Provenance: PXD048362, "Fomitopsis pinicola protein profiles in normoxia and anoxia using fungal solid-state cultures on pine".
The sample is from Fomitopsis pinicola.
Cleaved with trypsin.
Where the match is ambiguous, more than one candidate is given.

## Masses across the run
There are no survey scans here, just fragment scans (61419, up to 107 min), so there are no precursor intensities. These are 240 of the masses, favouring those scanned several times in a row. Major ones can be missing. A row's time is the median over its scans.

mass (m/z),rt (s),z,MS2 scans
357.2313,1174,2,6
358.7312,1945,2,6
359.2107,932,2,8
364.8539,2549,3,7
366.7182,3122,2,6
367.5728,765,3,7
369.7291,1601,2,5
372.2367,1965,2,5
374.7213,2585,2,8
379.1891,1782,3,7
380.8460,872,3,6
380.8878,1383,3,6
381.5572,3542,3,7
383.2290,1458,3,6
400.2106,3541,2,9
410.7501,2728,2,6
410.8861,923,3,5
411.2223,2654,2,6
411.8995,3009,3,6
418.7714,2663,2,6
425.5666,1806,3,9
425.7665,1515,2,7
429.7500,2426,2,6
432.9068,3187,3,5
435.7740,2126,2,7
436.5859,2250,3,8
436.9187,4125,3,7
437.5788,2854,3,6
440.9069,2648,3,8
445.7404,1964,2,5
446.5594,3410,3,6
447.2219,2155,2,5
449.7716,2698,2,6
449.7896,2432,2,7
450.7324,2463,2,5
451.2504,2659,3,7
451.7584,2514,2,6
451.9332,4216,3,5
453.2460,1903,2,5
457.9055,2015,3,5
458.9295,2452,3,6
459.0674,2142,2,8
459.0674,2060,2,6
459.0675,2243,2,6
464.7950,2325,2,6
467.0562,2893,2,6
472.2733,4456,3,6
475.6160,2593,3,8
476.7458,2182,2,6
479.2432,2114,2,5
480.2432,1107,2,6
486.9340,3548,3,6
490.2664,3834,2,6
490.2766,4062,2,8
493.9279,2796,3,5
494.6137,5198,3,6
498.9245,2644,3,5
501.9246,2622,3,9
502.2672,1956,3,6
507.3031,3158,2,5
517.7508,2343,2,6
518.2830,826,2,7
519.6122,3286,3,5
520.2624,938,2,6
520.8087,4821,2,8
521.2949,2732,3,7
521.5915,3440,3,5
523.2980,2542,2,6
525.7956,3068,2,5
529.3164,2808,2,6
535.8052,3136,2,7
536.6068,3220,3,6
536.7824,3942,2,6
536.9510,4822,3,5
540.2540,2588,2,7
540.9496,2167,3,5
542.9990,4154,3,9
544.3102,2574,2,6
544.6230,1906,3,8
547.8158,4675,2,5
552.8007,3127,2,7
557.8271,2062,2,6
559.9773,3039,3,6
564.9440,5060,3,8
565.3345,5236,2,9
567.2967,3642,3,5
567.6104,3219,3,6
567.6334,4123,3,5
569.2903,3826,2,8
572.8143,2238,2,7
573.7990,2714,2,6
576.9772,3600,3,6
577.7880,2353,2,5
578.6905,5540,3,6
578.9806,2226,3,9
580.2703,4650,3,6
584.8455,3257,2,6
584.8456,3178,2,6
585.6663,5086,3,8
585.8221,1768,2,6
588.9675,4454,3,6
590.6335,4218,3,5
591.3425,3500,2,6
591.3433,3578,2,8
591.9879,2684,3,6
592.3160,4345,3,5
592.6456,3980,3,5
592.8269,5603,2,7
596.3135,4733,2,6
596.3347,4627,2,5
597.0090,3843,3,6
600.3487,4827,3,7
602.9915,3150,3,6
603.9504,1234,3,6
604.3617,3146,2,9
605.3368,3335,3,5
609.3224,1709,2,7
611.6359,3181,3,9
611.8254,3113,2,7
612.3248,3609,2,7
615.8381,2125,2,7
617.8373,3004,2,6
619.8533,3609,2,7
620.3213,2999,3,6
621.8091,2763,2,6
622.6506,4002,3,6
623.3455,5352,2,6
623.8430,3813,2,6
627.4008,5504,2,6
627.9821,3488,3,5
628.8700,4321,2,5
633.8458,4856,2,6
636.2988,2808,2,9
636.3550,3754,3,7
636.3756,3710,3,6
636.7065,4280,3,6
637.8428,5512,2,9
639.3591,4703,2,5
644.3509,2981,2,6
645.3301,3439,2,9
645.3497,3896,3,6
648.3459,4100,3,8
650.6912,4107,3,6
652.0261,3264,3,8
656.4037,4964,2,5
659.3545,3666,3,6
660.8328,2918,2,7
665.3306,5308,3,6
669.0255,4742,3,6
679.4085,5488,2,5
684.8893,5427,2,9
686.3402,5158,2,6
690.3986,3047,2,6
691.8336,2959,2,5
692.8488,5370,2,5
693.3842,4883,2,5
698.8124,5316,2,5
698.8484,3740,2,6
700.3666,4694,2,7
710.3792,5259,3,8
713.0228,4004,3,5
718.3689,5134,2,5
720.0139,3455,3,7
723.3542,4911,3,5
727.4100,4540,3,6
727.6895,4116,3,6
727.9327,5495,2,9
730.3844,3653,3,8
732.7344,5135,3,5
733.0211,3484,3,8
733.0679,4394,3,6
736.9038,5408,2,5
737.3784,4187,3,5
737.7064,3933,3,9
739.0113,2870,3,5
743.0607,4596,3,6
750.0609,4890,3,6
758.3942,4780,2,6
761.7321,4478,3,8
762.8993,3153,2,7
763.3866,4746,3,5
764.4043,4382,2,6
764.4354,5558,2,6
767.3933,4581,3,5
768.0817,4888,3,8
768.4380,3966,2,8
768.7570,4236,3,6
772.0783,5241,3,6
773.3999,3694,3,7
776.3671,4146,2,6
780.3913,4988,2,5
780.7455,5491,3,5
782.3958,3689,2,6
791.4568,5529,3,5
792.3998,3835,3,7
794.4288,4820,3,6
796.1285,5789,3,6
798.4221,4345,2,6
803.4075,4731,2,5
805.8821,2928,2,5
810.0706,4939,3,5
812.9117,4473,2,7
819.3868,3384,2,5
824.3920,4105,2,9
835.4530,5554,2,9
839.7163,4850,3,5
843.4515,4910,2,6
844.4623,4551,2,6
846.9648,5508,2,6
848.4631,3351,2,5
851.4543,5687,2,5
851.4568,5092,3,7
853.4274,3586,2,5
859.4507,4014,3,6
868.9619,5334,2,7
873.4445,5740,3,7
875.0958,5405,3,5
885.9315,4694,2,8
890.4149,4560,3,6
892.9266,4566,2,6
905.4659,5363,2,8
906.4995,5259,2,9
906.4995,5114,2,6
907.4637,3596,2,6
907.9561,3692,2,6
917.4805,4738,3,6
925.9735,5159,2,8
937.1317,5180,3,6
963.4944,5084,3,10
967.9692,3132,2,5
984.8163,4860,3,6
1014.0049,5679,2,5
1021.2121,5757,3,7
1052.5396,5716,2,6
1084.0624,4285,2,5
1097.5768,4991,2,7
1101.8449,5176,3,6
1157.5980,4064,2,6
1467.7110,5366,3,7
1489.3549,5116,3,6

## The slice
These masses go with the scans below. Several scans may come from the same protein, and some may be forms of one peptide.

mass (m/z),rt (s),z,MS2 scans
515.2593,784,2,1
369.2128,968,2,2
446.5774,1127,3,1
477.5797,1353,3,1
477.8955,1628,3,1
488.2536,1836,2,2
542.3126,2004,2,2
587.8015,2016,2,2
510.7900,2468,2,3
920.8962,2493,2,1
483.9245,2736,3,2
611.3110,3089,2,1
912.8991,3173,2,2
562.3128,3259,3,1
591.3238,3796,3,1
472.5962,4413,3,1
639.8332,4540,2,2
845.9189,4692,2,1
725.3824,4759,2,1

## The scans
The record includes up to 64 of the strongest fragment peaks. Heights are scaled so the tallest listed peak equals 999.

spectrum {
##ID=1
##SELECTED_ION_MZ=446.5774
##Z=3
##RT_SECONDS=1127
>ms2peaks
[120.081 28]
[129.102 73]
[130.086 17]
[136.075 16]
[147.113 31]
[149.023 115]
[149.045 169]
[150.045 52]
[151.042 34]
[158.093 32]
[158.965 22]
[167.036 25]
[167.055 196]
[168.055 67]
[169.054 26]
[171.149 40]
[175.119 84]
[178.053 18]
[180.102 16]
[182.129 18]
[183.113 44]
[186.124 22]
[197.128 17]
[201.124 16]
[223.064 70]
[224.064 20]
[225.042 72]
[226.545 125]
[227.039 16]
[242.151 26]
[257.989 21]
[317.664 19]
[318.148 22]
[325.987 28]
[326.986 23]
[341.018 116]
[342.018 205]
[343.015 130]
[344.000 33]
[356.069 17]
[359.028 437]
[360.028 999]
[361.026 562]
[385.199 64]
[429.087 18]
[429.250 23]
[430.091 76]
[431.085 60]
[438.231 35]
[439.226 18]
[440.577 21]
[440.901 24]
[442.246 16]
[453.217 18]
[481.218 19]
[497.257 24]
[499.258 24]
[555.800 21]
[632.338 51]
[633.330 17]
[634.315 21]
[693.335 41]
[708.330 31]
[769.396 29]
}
Ranking:
#1 QVLDIHEEAKR	90%
Source protein: RRM domain-containing protein (FOMPIDRAFT_1024540, S8E0B1, Fomitopsis schrenkii)
Marked peaks: [(175.119, "y1"), (385.199, "y6 2+"), (632.338, "y5"), (438.231, "b4-H2O"), (158.093, "y1-NH3"), (769.396, "y6"), (440.901, "p-NH3 3+"), (499.258, "y8 2+"), (555.800, "y9 2+"), (440.577, "p-H2O 3+")]

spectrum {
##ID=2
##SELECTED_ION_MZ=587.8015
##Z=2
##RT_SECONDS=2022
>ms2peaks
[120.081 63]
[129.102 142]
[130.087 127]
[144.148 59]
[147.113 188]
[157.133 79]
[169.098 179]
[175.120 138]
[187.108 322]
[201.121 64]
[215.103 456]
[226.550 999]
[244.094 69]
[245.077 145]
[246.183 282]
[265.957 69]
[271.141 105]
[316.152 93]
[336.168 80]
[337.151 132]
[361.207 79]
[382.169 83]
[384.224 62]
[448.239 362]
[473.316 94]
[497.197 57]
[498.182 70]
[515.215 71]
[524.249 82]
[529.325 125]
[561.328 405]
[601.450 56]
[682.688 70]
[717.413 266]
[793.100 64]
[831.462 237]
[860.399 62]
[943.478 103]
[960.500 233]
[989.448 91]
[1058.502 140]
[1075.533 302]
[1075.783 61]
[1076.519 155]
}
Ranking:
#1 VDENGVISDVK	99%
Source protein: Iron-sulfur cluster assembly protein (DAEQUDRAFT_809109, A0A165SYU9, Daedalea quercina)
Marked peaks: [(215.103, "b2"), (561.328, "y5"), (448.239, "y4"), (187.108, "a2"), (1075.533, "y10"), (246.183, "y2"), (717.413, "y7"), (831.462, "y8"), (960.500, "y9"), (147.113, "y1"), (245.077, "int. DE"), (129.102, "y1-H2O"), (1058.502, "y10-NH3"), (130.087, "y1-NH3"), (271.141, "int. NGV"), (943.478, "y9-NH3"), (316.152, "a3"), (361.207, "y3"), (515.215, "b5"), (498.182, "b5-NH3"), (244.094, "int. EN"), (201.121, "int. IS"), (384.224, "int. NGVI"), (497.197, "b5-H2O")]

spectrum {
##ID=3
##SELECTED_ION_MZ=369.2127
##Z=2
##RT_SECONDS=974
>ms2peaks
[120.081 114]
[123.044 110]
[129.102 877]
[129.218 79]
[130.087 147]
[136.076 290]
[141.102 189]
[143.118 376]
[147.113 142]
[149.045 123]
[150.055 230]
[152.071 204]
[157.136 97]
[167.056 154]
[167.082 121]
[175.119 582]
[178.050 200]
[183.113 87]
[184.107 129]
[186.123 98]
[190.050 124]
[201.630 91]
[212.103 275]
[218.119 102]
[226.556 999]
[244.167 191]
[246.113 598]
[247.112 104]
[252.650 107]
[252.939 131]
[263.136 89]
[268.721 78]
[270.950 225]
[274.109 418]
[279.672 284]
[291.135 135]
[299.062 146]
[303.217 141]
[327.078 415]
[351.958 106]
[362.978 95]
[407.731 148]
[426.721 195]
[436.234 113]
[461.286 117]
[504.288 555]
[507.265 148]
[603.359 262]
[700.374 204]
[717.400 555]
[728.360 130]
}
Ranking: no peptide assigned

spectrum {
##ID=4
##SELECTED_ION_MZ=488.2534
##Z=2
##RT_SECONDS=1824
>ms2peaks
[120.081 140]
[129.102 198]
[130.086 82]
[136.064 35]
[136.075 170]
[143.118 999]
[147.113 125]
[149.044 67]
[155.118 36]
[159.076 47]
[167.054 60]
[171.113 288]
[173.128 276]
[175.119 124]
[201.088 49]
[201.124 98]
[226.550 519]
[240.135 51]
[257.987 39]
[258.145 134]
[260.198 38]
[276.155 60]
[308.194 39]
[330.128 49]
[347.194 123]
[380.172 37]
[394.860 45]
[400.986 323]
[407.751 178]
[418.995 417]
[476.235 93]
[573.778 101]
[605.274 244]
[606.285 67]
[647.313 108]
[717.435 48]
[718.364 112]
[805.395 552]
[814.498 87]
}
Ranking:
#1 GLSLEEAEK	99%
Source protein: Iron-sulfur cluster assembly protein (DAEQUDRAFT_809109, A0A165SYU9, Daedalea quercina)
Marked peaks: [(143.118, "a2"), (805.395, "y7"), (171.113, "b2"), (173.128, "int. LS-CO"), (605.274, "y5"), (129.102, "y1-H2O"), (258.145, "b3"), (147.113, "y1"), (347.194, "y3"), (718.364, "y6"), (201.124, "int. LS"), (476.235, "y4"), (130.086, "y1-NH3"), (276.155, "y2"), (240.135, "b3-H2O"), (201.088, "int. EA"), (330.128, "int. EEA")]

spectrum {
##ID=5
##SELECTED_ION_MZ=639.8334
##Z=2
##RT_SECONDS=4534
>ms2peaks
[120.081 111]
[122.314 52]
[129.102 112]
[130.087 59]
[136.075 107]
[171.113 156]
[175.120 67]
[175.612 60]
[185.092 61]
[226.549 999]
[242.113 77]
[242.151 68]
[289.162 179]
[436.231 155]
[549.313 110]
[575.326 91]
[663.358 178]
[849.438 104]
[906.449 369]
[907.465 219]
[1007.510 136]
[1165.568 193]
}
Ranking:
#1 IGTTGWNLFGGR	99%
Source protein: RING-CH-type domain-containing protein (FOMPIDRAFT_161615, S8E647, Fomitopsis schrenkii)
Marked peaks: [(1165.568, "y11"), (289.162, "y3"), (663.358, "y6"), (171.113, "b2"), (436.231, "y4"), (1007.510, "y9"), (120.081, "Imm-F"), (549.313, "y5"), (849.438, "y7"), (175.120, "y1")]

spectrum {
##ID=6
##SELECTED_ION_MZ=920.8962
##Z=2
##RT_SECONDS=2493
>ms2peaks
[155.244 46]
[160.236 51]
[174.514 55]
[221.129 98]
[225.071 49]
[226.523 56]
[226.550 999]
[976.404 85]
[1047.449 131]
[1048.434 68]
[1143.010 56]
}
Ranking:
#1 TFGC[Carbamidomethyl]GSAIASSSYM[Oxidation]TER	60%
#2 something else	40%
Source protein: Iron-sulfur cluster assembly protein (DAEQUDRAFT_809109, A0A165SYU9, Daedalea quercina), if the peptide is right
Marked peaks: [(1047.449, "y9"), (221.129, "a2"), (976.404, "y8")]

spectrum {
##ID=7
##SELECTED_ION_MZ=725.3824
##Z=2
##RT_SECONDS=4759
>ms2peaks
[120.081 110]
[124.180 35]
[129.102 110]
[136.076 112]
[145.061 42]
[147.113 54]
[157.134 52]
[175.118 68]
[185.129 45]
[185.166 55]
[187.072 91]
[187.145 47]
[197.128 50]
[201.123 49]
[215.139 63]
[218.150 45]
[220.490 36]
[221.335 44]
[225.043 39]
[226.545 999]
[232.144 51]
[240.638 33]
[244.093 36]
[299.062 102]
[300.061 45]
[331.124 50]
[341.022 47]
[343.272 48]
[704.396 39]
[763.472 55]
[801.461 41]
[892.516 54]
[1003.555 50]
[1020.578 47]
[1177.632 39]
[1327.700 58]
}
Ranking:
#1 SGEGVQEIFTAIAK	99%
Source protein: GTP-binding protein RAB5 (FOMPIDRAFT_1022425, S8FQB8, Fomitopsis schrenkii)
Marked peaks: [(129.102, "y1-H2O"), (120.081, "Imm-F"), (763.472, "y7"), (892.516, "y8"), (147.113, "y1"), (1003.555, "y9-NH3"), (331.124, "b4"), (201.123, "y2-NH3"), (1020.578, "y9"), (218.150, "y2"), (145.061, "b2")]

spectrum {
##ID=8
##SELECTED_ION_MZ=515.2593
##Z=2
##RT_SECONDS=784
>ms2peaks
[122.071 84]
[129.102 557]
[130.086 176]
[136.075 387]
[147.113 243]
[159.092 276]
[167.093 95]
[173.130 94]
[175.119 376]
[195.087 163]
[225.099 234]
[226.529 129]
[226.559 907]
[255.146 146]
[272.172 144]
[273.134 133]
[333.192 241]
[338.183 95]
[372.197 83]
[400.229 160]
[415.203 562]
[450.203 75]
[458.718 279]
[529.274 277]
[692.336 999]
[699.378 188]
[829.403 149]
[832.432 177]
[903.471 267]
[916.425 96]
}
Ranking:
#1 ISHYEQPR	99%
Source protein: Iron-sulfur cluster assembly protein (DAEQUDRAFT_809109, A0A165SYU9, Daedalea quercina)
Marked peaks: [(692.336, "y5"), (415.203, "y6 2+"), (136.075, "Imm-Y"), (175.119, "y1"), (458.718, "y7 2+"), (529.274, "y4"), (225.099, "int. SH"), (400.229, "y3"), (829.403, "y6"), (255.146, "y2-NH3"), (272.172, "y2"), (916.425, "y7"), (338.183, "b3"), (173.130, "a2"), (450.203, "y7-NH3 2+")]

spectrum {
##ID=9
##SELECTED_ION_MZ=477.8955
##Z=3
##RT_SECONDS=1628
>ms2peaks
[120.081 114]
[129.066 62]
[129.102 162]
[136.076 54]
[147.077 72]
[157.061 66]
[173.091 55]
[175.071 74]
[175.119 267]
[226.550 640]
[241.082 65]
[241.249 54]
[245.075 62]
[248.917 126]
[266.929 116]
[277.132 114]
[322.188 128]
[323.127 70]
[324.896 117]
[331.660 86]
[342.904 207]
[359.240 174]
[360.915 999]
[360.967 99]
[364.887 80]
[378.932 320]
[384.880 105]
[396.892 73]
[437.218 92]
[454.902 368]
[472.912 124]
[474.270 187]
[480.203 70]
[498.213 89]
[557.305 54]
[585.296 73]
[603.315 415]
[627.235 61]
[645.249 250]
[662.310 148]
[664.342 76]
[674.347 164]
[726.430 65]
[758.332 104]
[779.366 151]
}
Ranking:
#1 LHC[Carbamidomethyl]SM[Oxidation]LAEDAIR	99%
Source protein: Iron-sulfur cluster assembly protein (DAEQUDRAFT_809109, A0A165SYU9, Daedalea quercina)
Marked peaks: [(603.315, "y5"), (175.119, "y1"), (645.249, "b5"), (474.270, "y4"), (359.240, "y3"), (674.347, "y6"), (758.332, "b6"), (498.213, "b4"), (585.296, "y5-H2O"), (323.127, "b5 2+"), (480.203, "b4-H2O"), (627.235, "b5-H2O")]

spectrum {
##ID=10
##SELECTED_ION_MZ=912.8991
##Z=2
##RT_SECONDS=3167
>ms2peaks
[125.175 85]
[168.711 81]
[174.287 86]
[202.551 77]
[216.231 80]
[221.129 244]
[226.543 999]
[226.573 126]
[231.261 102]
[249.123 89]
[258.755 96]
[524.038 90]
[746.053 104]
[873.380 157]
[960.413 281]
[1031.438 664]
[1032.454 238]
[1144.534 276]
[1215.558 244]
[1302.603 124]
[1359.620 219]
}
Ranking:
#1 TFGC[Carbamidomethyl]GSAIASSSYMTER	99%
Source protein: Iron-sulfur cluster assembly protein (DAEQUDRAFT_809109, A0A165SYU9, Daedalea quercina)
Marked peaks: [(1031.438, "y9"), (960.413, "y8"), (1144.534, "y10"), (221.129, "a2"), (1215.558, "y11"), (1359.620, "y13"), (873.380, "y7"), (1302.603, "y12"), (249.123, "b2")]

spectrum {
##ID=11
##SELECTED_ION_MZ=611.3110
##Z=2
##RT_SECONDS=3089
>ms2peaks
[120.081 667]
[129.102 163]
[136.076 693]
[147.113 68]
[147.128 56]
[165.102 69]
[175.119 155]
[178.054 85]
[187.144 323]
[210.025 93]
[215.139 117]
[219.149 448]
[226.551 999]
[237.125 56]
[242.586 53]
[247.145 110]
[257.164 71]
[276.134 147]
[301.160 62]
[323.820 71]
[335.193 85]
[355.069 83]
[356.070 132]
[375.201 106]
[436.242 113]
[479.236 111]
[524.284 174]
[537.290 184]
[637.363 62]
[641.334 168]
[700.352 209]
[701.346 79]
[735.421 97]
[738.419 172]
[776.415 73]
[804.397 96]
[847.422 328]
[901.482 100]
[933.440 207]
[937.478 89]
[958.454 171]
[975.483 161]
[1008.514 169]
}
Ranking:
#1 VFQFYTTTSK	99%
Source protein: RRM domain-containing protein (FOMPIDRAFT_1024540, S8E0B1, Fomitopsis schrenkii)
Marked peaks: [(136.076, "Imm-Y"), (120.081, "Imm-F"), (219.149, "a2"), (847.422, "y7"), (700.352, "y6"), (537.290, "y5"), (958.454, "y8-NH3"), (129.102, "y1-H2O"), (975.483, "y8"), (276.134, "int. FQ"), (436.242, "y4"), (479.236, "y8-H2O 2+"), (247.145, "b2"), (375.201, "b3"), (335.193, "y3"), (147.113, "y1")]

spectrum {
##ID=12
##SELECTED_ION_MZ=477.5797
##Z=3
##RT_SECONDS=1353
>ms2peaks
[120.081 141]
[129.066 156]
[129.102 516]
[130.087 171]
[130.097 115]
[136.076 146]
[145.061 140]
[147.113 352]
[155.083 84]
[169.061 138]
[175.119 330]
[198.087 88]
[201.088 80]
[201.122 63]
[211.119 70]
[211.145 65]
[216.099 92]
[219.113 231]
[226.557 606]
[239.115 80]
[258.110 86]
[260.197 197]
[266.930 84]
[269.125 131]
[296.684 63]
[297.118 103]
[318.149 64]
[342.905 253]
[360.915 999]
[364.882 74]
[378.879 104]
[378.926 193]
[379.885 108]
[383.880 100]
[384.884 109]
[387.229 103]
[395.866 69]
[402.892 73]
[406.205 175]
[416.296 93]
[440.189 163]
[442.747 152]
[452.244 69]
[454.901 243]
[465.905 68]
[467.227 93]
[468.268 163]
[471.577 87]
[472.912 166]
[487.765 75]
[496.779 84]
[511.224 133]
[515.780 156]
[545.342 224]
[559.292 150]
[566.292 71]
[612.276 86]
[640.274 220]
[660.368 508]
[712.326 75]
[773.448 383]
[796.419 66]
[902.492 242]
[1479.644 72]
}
Ranking:
#1 QGGASGAELDEIKR	99%
Source protein: Cleft lip and palate transmembrane 1 (FOMPIDRAFT_1141780, S8FQT0, Fomitopsis schrenkii)
Marked peaks: [(660.368, "y5"), (773.448, "y6"), (175.119, "y1"), (902.492, "y7"), (545.342, "y4"), (640.274, "b8-H2O"), (440.189, "b6-H2O"), (515.780, "y9 2+"), (442.747, "y7-H2O 2+"), (559.292, "y10 2+"), (169.061, "b2-NH3"), (511.224, "b7-H2O"), (297.118, "b4-NH3"), (387.229, "y6 2+"), (416.296, "y3"), (216.099, "int. GAS"), (198.087, "int. GAS-H2O"), (471.577, "p-H2O 3+"), (258.110, "int. GAE")]

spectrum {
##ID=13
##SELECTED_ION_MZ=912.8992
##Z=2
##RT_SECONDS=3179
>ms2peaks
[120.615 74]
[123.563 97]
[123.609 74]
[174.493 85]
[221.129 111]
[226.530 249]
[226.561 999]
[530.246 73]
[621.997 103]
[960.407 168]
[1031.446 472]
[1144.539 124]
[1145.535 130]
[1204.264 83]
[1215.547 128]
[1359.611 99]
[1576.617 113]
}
The same precursor as scan 10 and at about the same time. Shared peaks include that scan's y8, y9, y10, y11 and y13.
Ranking:
#1 TFGC[Carbamidomethyl]GSAIASSSYMTER	90%
Source protein: Iron-sulfur cluster assembly protein (DAEQUDRAFT_809109, A0A165SYU9, Daedalea quercina)
Marked peaks: [(1031.446, "y9"), (960.407, "y8"), (1145.535, "y10 isotope"), (1215.547, "y11"), (1144.539, "y10"), (221.129, "a2"), (1359.611, "y13")]

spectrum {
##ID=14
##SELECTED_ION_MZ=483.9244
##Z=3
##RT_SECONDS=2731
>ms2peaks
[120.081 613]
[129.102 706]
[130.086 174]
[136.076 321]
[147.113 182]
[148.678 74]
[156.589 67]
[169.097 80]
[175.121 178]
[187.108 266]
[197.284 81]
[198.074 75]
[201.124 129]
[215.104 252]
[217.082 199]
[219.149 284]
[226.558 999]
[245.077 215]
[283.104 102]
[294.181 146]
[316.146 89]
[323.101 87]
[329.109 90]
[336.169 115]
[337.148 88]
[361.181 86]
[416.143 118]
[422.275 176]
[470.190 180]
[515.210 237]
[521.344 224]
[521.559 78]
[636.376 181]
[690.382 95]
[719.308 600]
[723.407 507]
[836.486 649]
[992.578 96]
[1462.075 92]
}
Compared with scan 2, this peptide measures about 275.16 Da heavier. Recurring here: scan 2's b2, b5 and y1. Shifted by that mass: scan 2's y2 to 521.344 (y4 here), y3 to 636.376 (y5 here), y4 to 723.407 (y6 here), y5 to 836.486 (y7 here), y7 to 992.578 (y9 here).
Ranking:
#1 VDENGVISDVKFK	99%
Source protein: Iron-sulfur cluster assembly protein (DAEQUDRAFT_809109, A0A165SYU9, Daedalea quercina)
Marked peaks: [(129.102, "y1-H2O"), (836.486, "y7"), (120.081, "Imm-F"), (723.407, "y6"), (187.108, "a2"), (215.104, "b2"), (515.210, "b5"), (521.344, "y4"), (245.077, "int. DE"), (217.082, "int. DE-CO"), (147.113, "y1"), (636.376, "y5"), (422.275, "y3"), (130.086, "y1-NH3"), (294.181, "y2"), (201.124, "int. IS"), (416.143, "int. DENG"), (992.578, "y9"), (316.146, "a3")]

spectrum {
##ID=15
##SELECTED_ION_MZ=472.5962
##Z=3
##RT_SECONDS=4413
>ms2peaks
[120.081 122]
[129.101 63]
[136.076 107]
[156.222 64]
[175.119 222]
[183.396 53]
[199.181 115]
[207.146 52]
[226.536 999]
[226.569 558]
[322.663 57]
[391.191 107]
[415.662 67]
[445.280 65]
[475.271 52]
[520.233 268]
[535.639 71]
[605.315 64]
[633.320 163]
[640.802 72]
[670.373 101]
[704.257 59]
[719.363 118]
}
Ranking:
#1 EKDILALLESER	90%
Source protein: Ribosomal protein S28e (DAEQUDRAFT_659748, A0A165UDW5, Daedalea quercina)
Marked peaks: [(520.233, "y4"), (175.119, "y1"), (633.320, "y5"), (391.191, "y3"), (670.373, "b6")]

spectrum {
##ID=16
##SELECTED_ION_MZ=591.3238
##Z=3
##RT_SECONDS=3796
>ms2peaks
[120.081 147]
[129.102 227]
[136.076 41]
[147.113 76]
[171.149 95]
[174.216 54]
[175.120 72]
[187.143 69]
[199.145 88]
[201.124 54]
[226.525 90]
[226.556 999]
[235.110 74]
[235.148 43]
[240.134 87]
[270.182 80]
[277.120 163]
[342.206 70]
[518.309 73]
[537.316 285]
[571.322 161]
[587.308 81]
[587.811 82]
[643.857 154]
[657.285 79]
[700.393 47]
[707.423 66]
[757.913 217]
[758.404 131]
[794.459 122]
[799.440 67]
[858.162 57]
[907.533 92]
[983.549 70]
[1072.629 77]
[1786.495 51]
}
Ranking:
#1 EKDILALLESEREAR	90%
Source protein: Ribosomal protein S28e (DAEQUDRAFT_659748, A0A165UDW5, Daedalea quercina)
Marked peaks: [(757.913, "y13 2+"), (643.857, "y11 2+"), (240.134, "b2-H2O"), (587.811, "y10 2+ isotope"), (587.308, "y10 2+"), (175.120, "y1"), (799.440, "b14 2+"), (700.393, "y12 2+")]

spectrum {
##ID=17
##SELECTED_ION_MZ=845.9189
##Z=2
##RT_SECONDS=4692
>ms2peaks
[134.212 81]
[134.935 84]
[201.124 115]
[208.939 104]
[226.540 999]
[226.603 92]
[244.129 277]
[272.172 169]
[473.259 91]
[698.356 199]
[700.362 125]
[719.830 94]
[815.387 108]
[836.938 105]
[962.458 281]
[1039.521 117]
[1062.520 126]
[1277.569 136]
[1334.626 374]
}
Ranking:
#1 SGVLGSEVFDIDAEPR	90%
Source protein: Protein kinase domain-containing protein (FOMPIDRAFT_1049984, S8E4W1, Fomitopsis schrenkii)
Marked peaks: [(1334.626, "y12"), (962.458, "y8"), (244.129, "b3"), (272.172, "y2"), (700.362, "y6"), (815.387, "y7")]

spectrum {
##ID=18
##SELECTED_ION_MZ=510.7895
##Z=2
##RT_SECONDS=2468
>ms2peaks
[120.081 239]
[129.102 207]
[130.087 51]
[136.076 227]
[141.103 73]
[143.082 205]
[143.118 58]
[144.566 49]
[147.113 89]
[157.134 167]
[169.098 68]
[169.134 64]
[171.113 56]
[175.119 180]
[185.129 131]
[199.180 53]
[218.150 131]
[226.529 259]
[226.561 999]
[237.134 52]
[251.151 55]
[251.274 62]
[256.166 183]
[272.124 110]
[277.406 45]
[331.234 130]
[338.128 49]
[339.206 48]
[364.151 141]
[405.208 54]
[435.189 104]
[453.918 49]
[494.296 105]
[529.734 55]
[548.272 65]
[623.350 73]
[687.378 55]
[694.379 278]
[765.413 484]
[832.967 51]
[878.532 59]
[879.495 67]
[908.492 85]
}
Ranking:
#1 AAIAAEYLAK	99%
Source protein: RRM domain-containing protein (FOMPIDRAFT_1024540, S8E0B1, Fomitopsis schrenkii)
Marked peaks: [(765.413, "y7"), (694.379, "y6"), (136.076, "Imm-Y"), (129.102, "y1-H2O"), (143.082, "b2"), (256.166, "b3"), (364.151, "int. AEY"), (218.150, "y2"), (331.234, "y3"), (272.124, "int. AAE"), (494.296, "y4"), (435.189, "int. AAEY"), (147.113, "y1"), (623.350, "y5"), (130.087, "y1-NH3")]

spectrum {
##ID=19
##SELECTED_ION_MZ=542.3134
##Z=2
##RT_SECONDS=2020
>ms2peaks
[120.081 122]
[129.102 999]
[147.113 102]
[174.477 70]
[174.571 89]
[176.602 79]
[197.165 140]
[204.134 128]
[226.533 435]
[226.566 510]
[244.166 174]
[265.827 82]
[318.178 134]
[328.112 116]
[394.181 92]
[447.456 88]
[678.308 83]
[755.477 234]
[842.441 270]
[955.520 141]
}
Ranking:
#1 KIYTFLNGK	99%
Source protein: NADH dehydrogenase subunit 5 C-terminal domain-containing protein (DAEQUDRAFT_641414, A0A165KDX4, Daedalea quercina)
Marked peaks: [(129.102, "y1-H2O"), (842.441, "y7"), (955.520, "y8"), (318.178, "y3"), (204.134, "y2"), (120.081, "Imm-F"), (147.113, "y1")]

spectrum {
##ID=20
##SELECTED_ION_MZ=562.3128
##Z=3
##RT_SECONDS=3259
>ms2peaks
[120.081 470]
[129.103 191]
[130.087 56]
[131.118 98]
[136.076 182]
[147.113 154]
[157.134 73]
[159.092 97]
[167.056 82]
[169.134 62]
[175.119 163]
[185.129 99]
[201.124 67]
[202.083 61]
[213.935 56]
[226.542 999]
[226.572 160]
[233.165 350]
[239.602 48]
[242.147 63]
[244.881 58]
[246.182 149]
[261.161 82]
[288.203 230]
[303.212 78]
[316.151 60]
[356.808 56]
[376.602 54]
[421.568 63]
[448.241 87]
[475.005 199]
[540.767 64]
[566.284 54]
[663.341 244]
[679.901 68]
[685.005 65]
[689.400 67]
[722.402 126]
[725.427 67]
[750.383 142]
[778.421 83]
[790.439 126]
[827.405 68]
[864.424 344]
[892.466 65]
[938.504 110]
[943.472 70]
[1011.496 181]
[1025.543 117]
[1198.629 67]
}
Relative to scan 2, the neutral mass is about 510.33 Da heavier. Recurring here: that scan's y1, y2 and y4. Shifted by that mass: that scan's b2 to 725.427 (b6 here), b5 to 1025.543 (b9 here).
Ranking:
#1 LQIRVDENGVISDVK	90%
Source protein: Iron-sulfur cluster assembly protein (DAEQUDRAFT_809109, A0A165SYU9, Daedalea quercina)
Marked peaks: [(129.103, "y1-H2O"), (147.113, "y1"), (246.182, "y2"), (722.402, "y13 2+"), (1025.543, "b9"), (448.241, "y4"), (943.472, "y9-NH3"), (725.427, "b6"), (242.147, "b2"), (130.087, "y1-NH3")]

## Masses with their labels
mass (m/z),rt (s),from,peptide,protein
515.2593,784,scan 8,ISHYEQPR,Iron-sulfur cluster assembly protein (A0A165SYU9)
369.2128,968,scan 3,not assigned,-
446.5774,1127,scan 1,QVLDIHEEAKR,RRM domain-containing protein (S8E0B1)
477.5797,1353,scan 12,QGGASGAELDEIKR,Cleft lip and palate transmembrane 1 (S8FQT0)
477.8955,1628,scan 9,LHC[Carbamidomethyl]SM[Oxidation]LAEDAIR,Iron-sulfur cluster assembly protein (A0A165SYU9)
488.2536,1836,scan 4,GLSLEEAEK,Iron-sulfur cluster assembly protein (A0A165SYU9)
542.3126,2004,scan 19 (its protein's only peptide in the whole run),KIYTFLNGK,NADH dehydrogenase subunit 5 C-terminal domain-containing protein (A0A165KDX4) (rests on one peptide)
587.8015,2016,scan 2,VDENGVISDVK,Iron-sulfur cluster assembly protein (A0A165SYU9)
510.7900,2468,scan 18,AAIAAEYLAK,RRM domain-containing protein (S8E0B1)
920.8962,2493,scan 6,TFGC[Carbamidomethyl]GSAIASSSYM[Oxidation]TER (uncertain),"Iron-sulfur cluster assembly protein (A0A165SYU9), if the peptide is right"
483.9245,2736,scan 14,VDENGVISDVKFK,Iron-sulfur cluster assembly protein (A0A165SYU9)
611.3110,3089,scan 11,VFQFYTTTSK,RRM domain-containing protein (S8E0B1)
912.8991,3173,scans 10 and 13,TFGC[Carbamidomethyl]GSAIASSSYMTER,Iron-sulfur cluster assembly protein (A0A165SYU9)
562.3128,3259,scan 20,LQIRVDENGVISDVK,Iron-sulfur cluster assembly protein (A0A165SYU9)
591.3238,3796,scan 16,EKDILALLESEREAR,Ribosomal protein S28e (A0A165UDW5)
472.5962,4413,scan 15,EKDILALLESER,Ribosomal protein S28e (A0A165UDW5)
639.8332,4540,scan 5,IGTTGWNLFGGR,RING-CH-type domain-containing protein (S8E647)
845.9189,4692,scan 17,SGVLGSEVFDIDAEPR,Protein kinase domain-containing protein (S8E4W1)
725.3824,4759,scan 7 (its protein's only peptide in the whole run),SGEGVQEIFTAIAK,GTP-binding protein RAB5 (S8FQB8) (rests on one peptide)

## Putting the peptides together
- Scans 1, 11 and 18: 3 peptides of RRM domain-containing protein (FOMPIDRAFT_1024540, S8E0B1, Fomitopsis schrenkii). These scans cover residues 98-107 and 198-218 of its 257 residues.
- Scans 2, 4, 8, 9, 10, 13, 14 and 20: 7 peptides of Iron-sulfur cluster assembly protein (DAEQUDRAFT_809109, A0A165SYU9, Daedalea quercina). These scans cover residues 35-42, 70-103, 106-114 and 131-142 of its 184 residues. Scan 6 may belong here too.
- Scans 15 and 16: 2 peptides of Ribosomal protein S28e (DAEQUDRAFT_659748, A0A165UDW5, Daedalea quercina). These scans cover residues 64-78 of its 94 residues.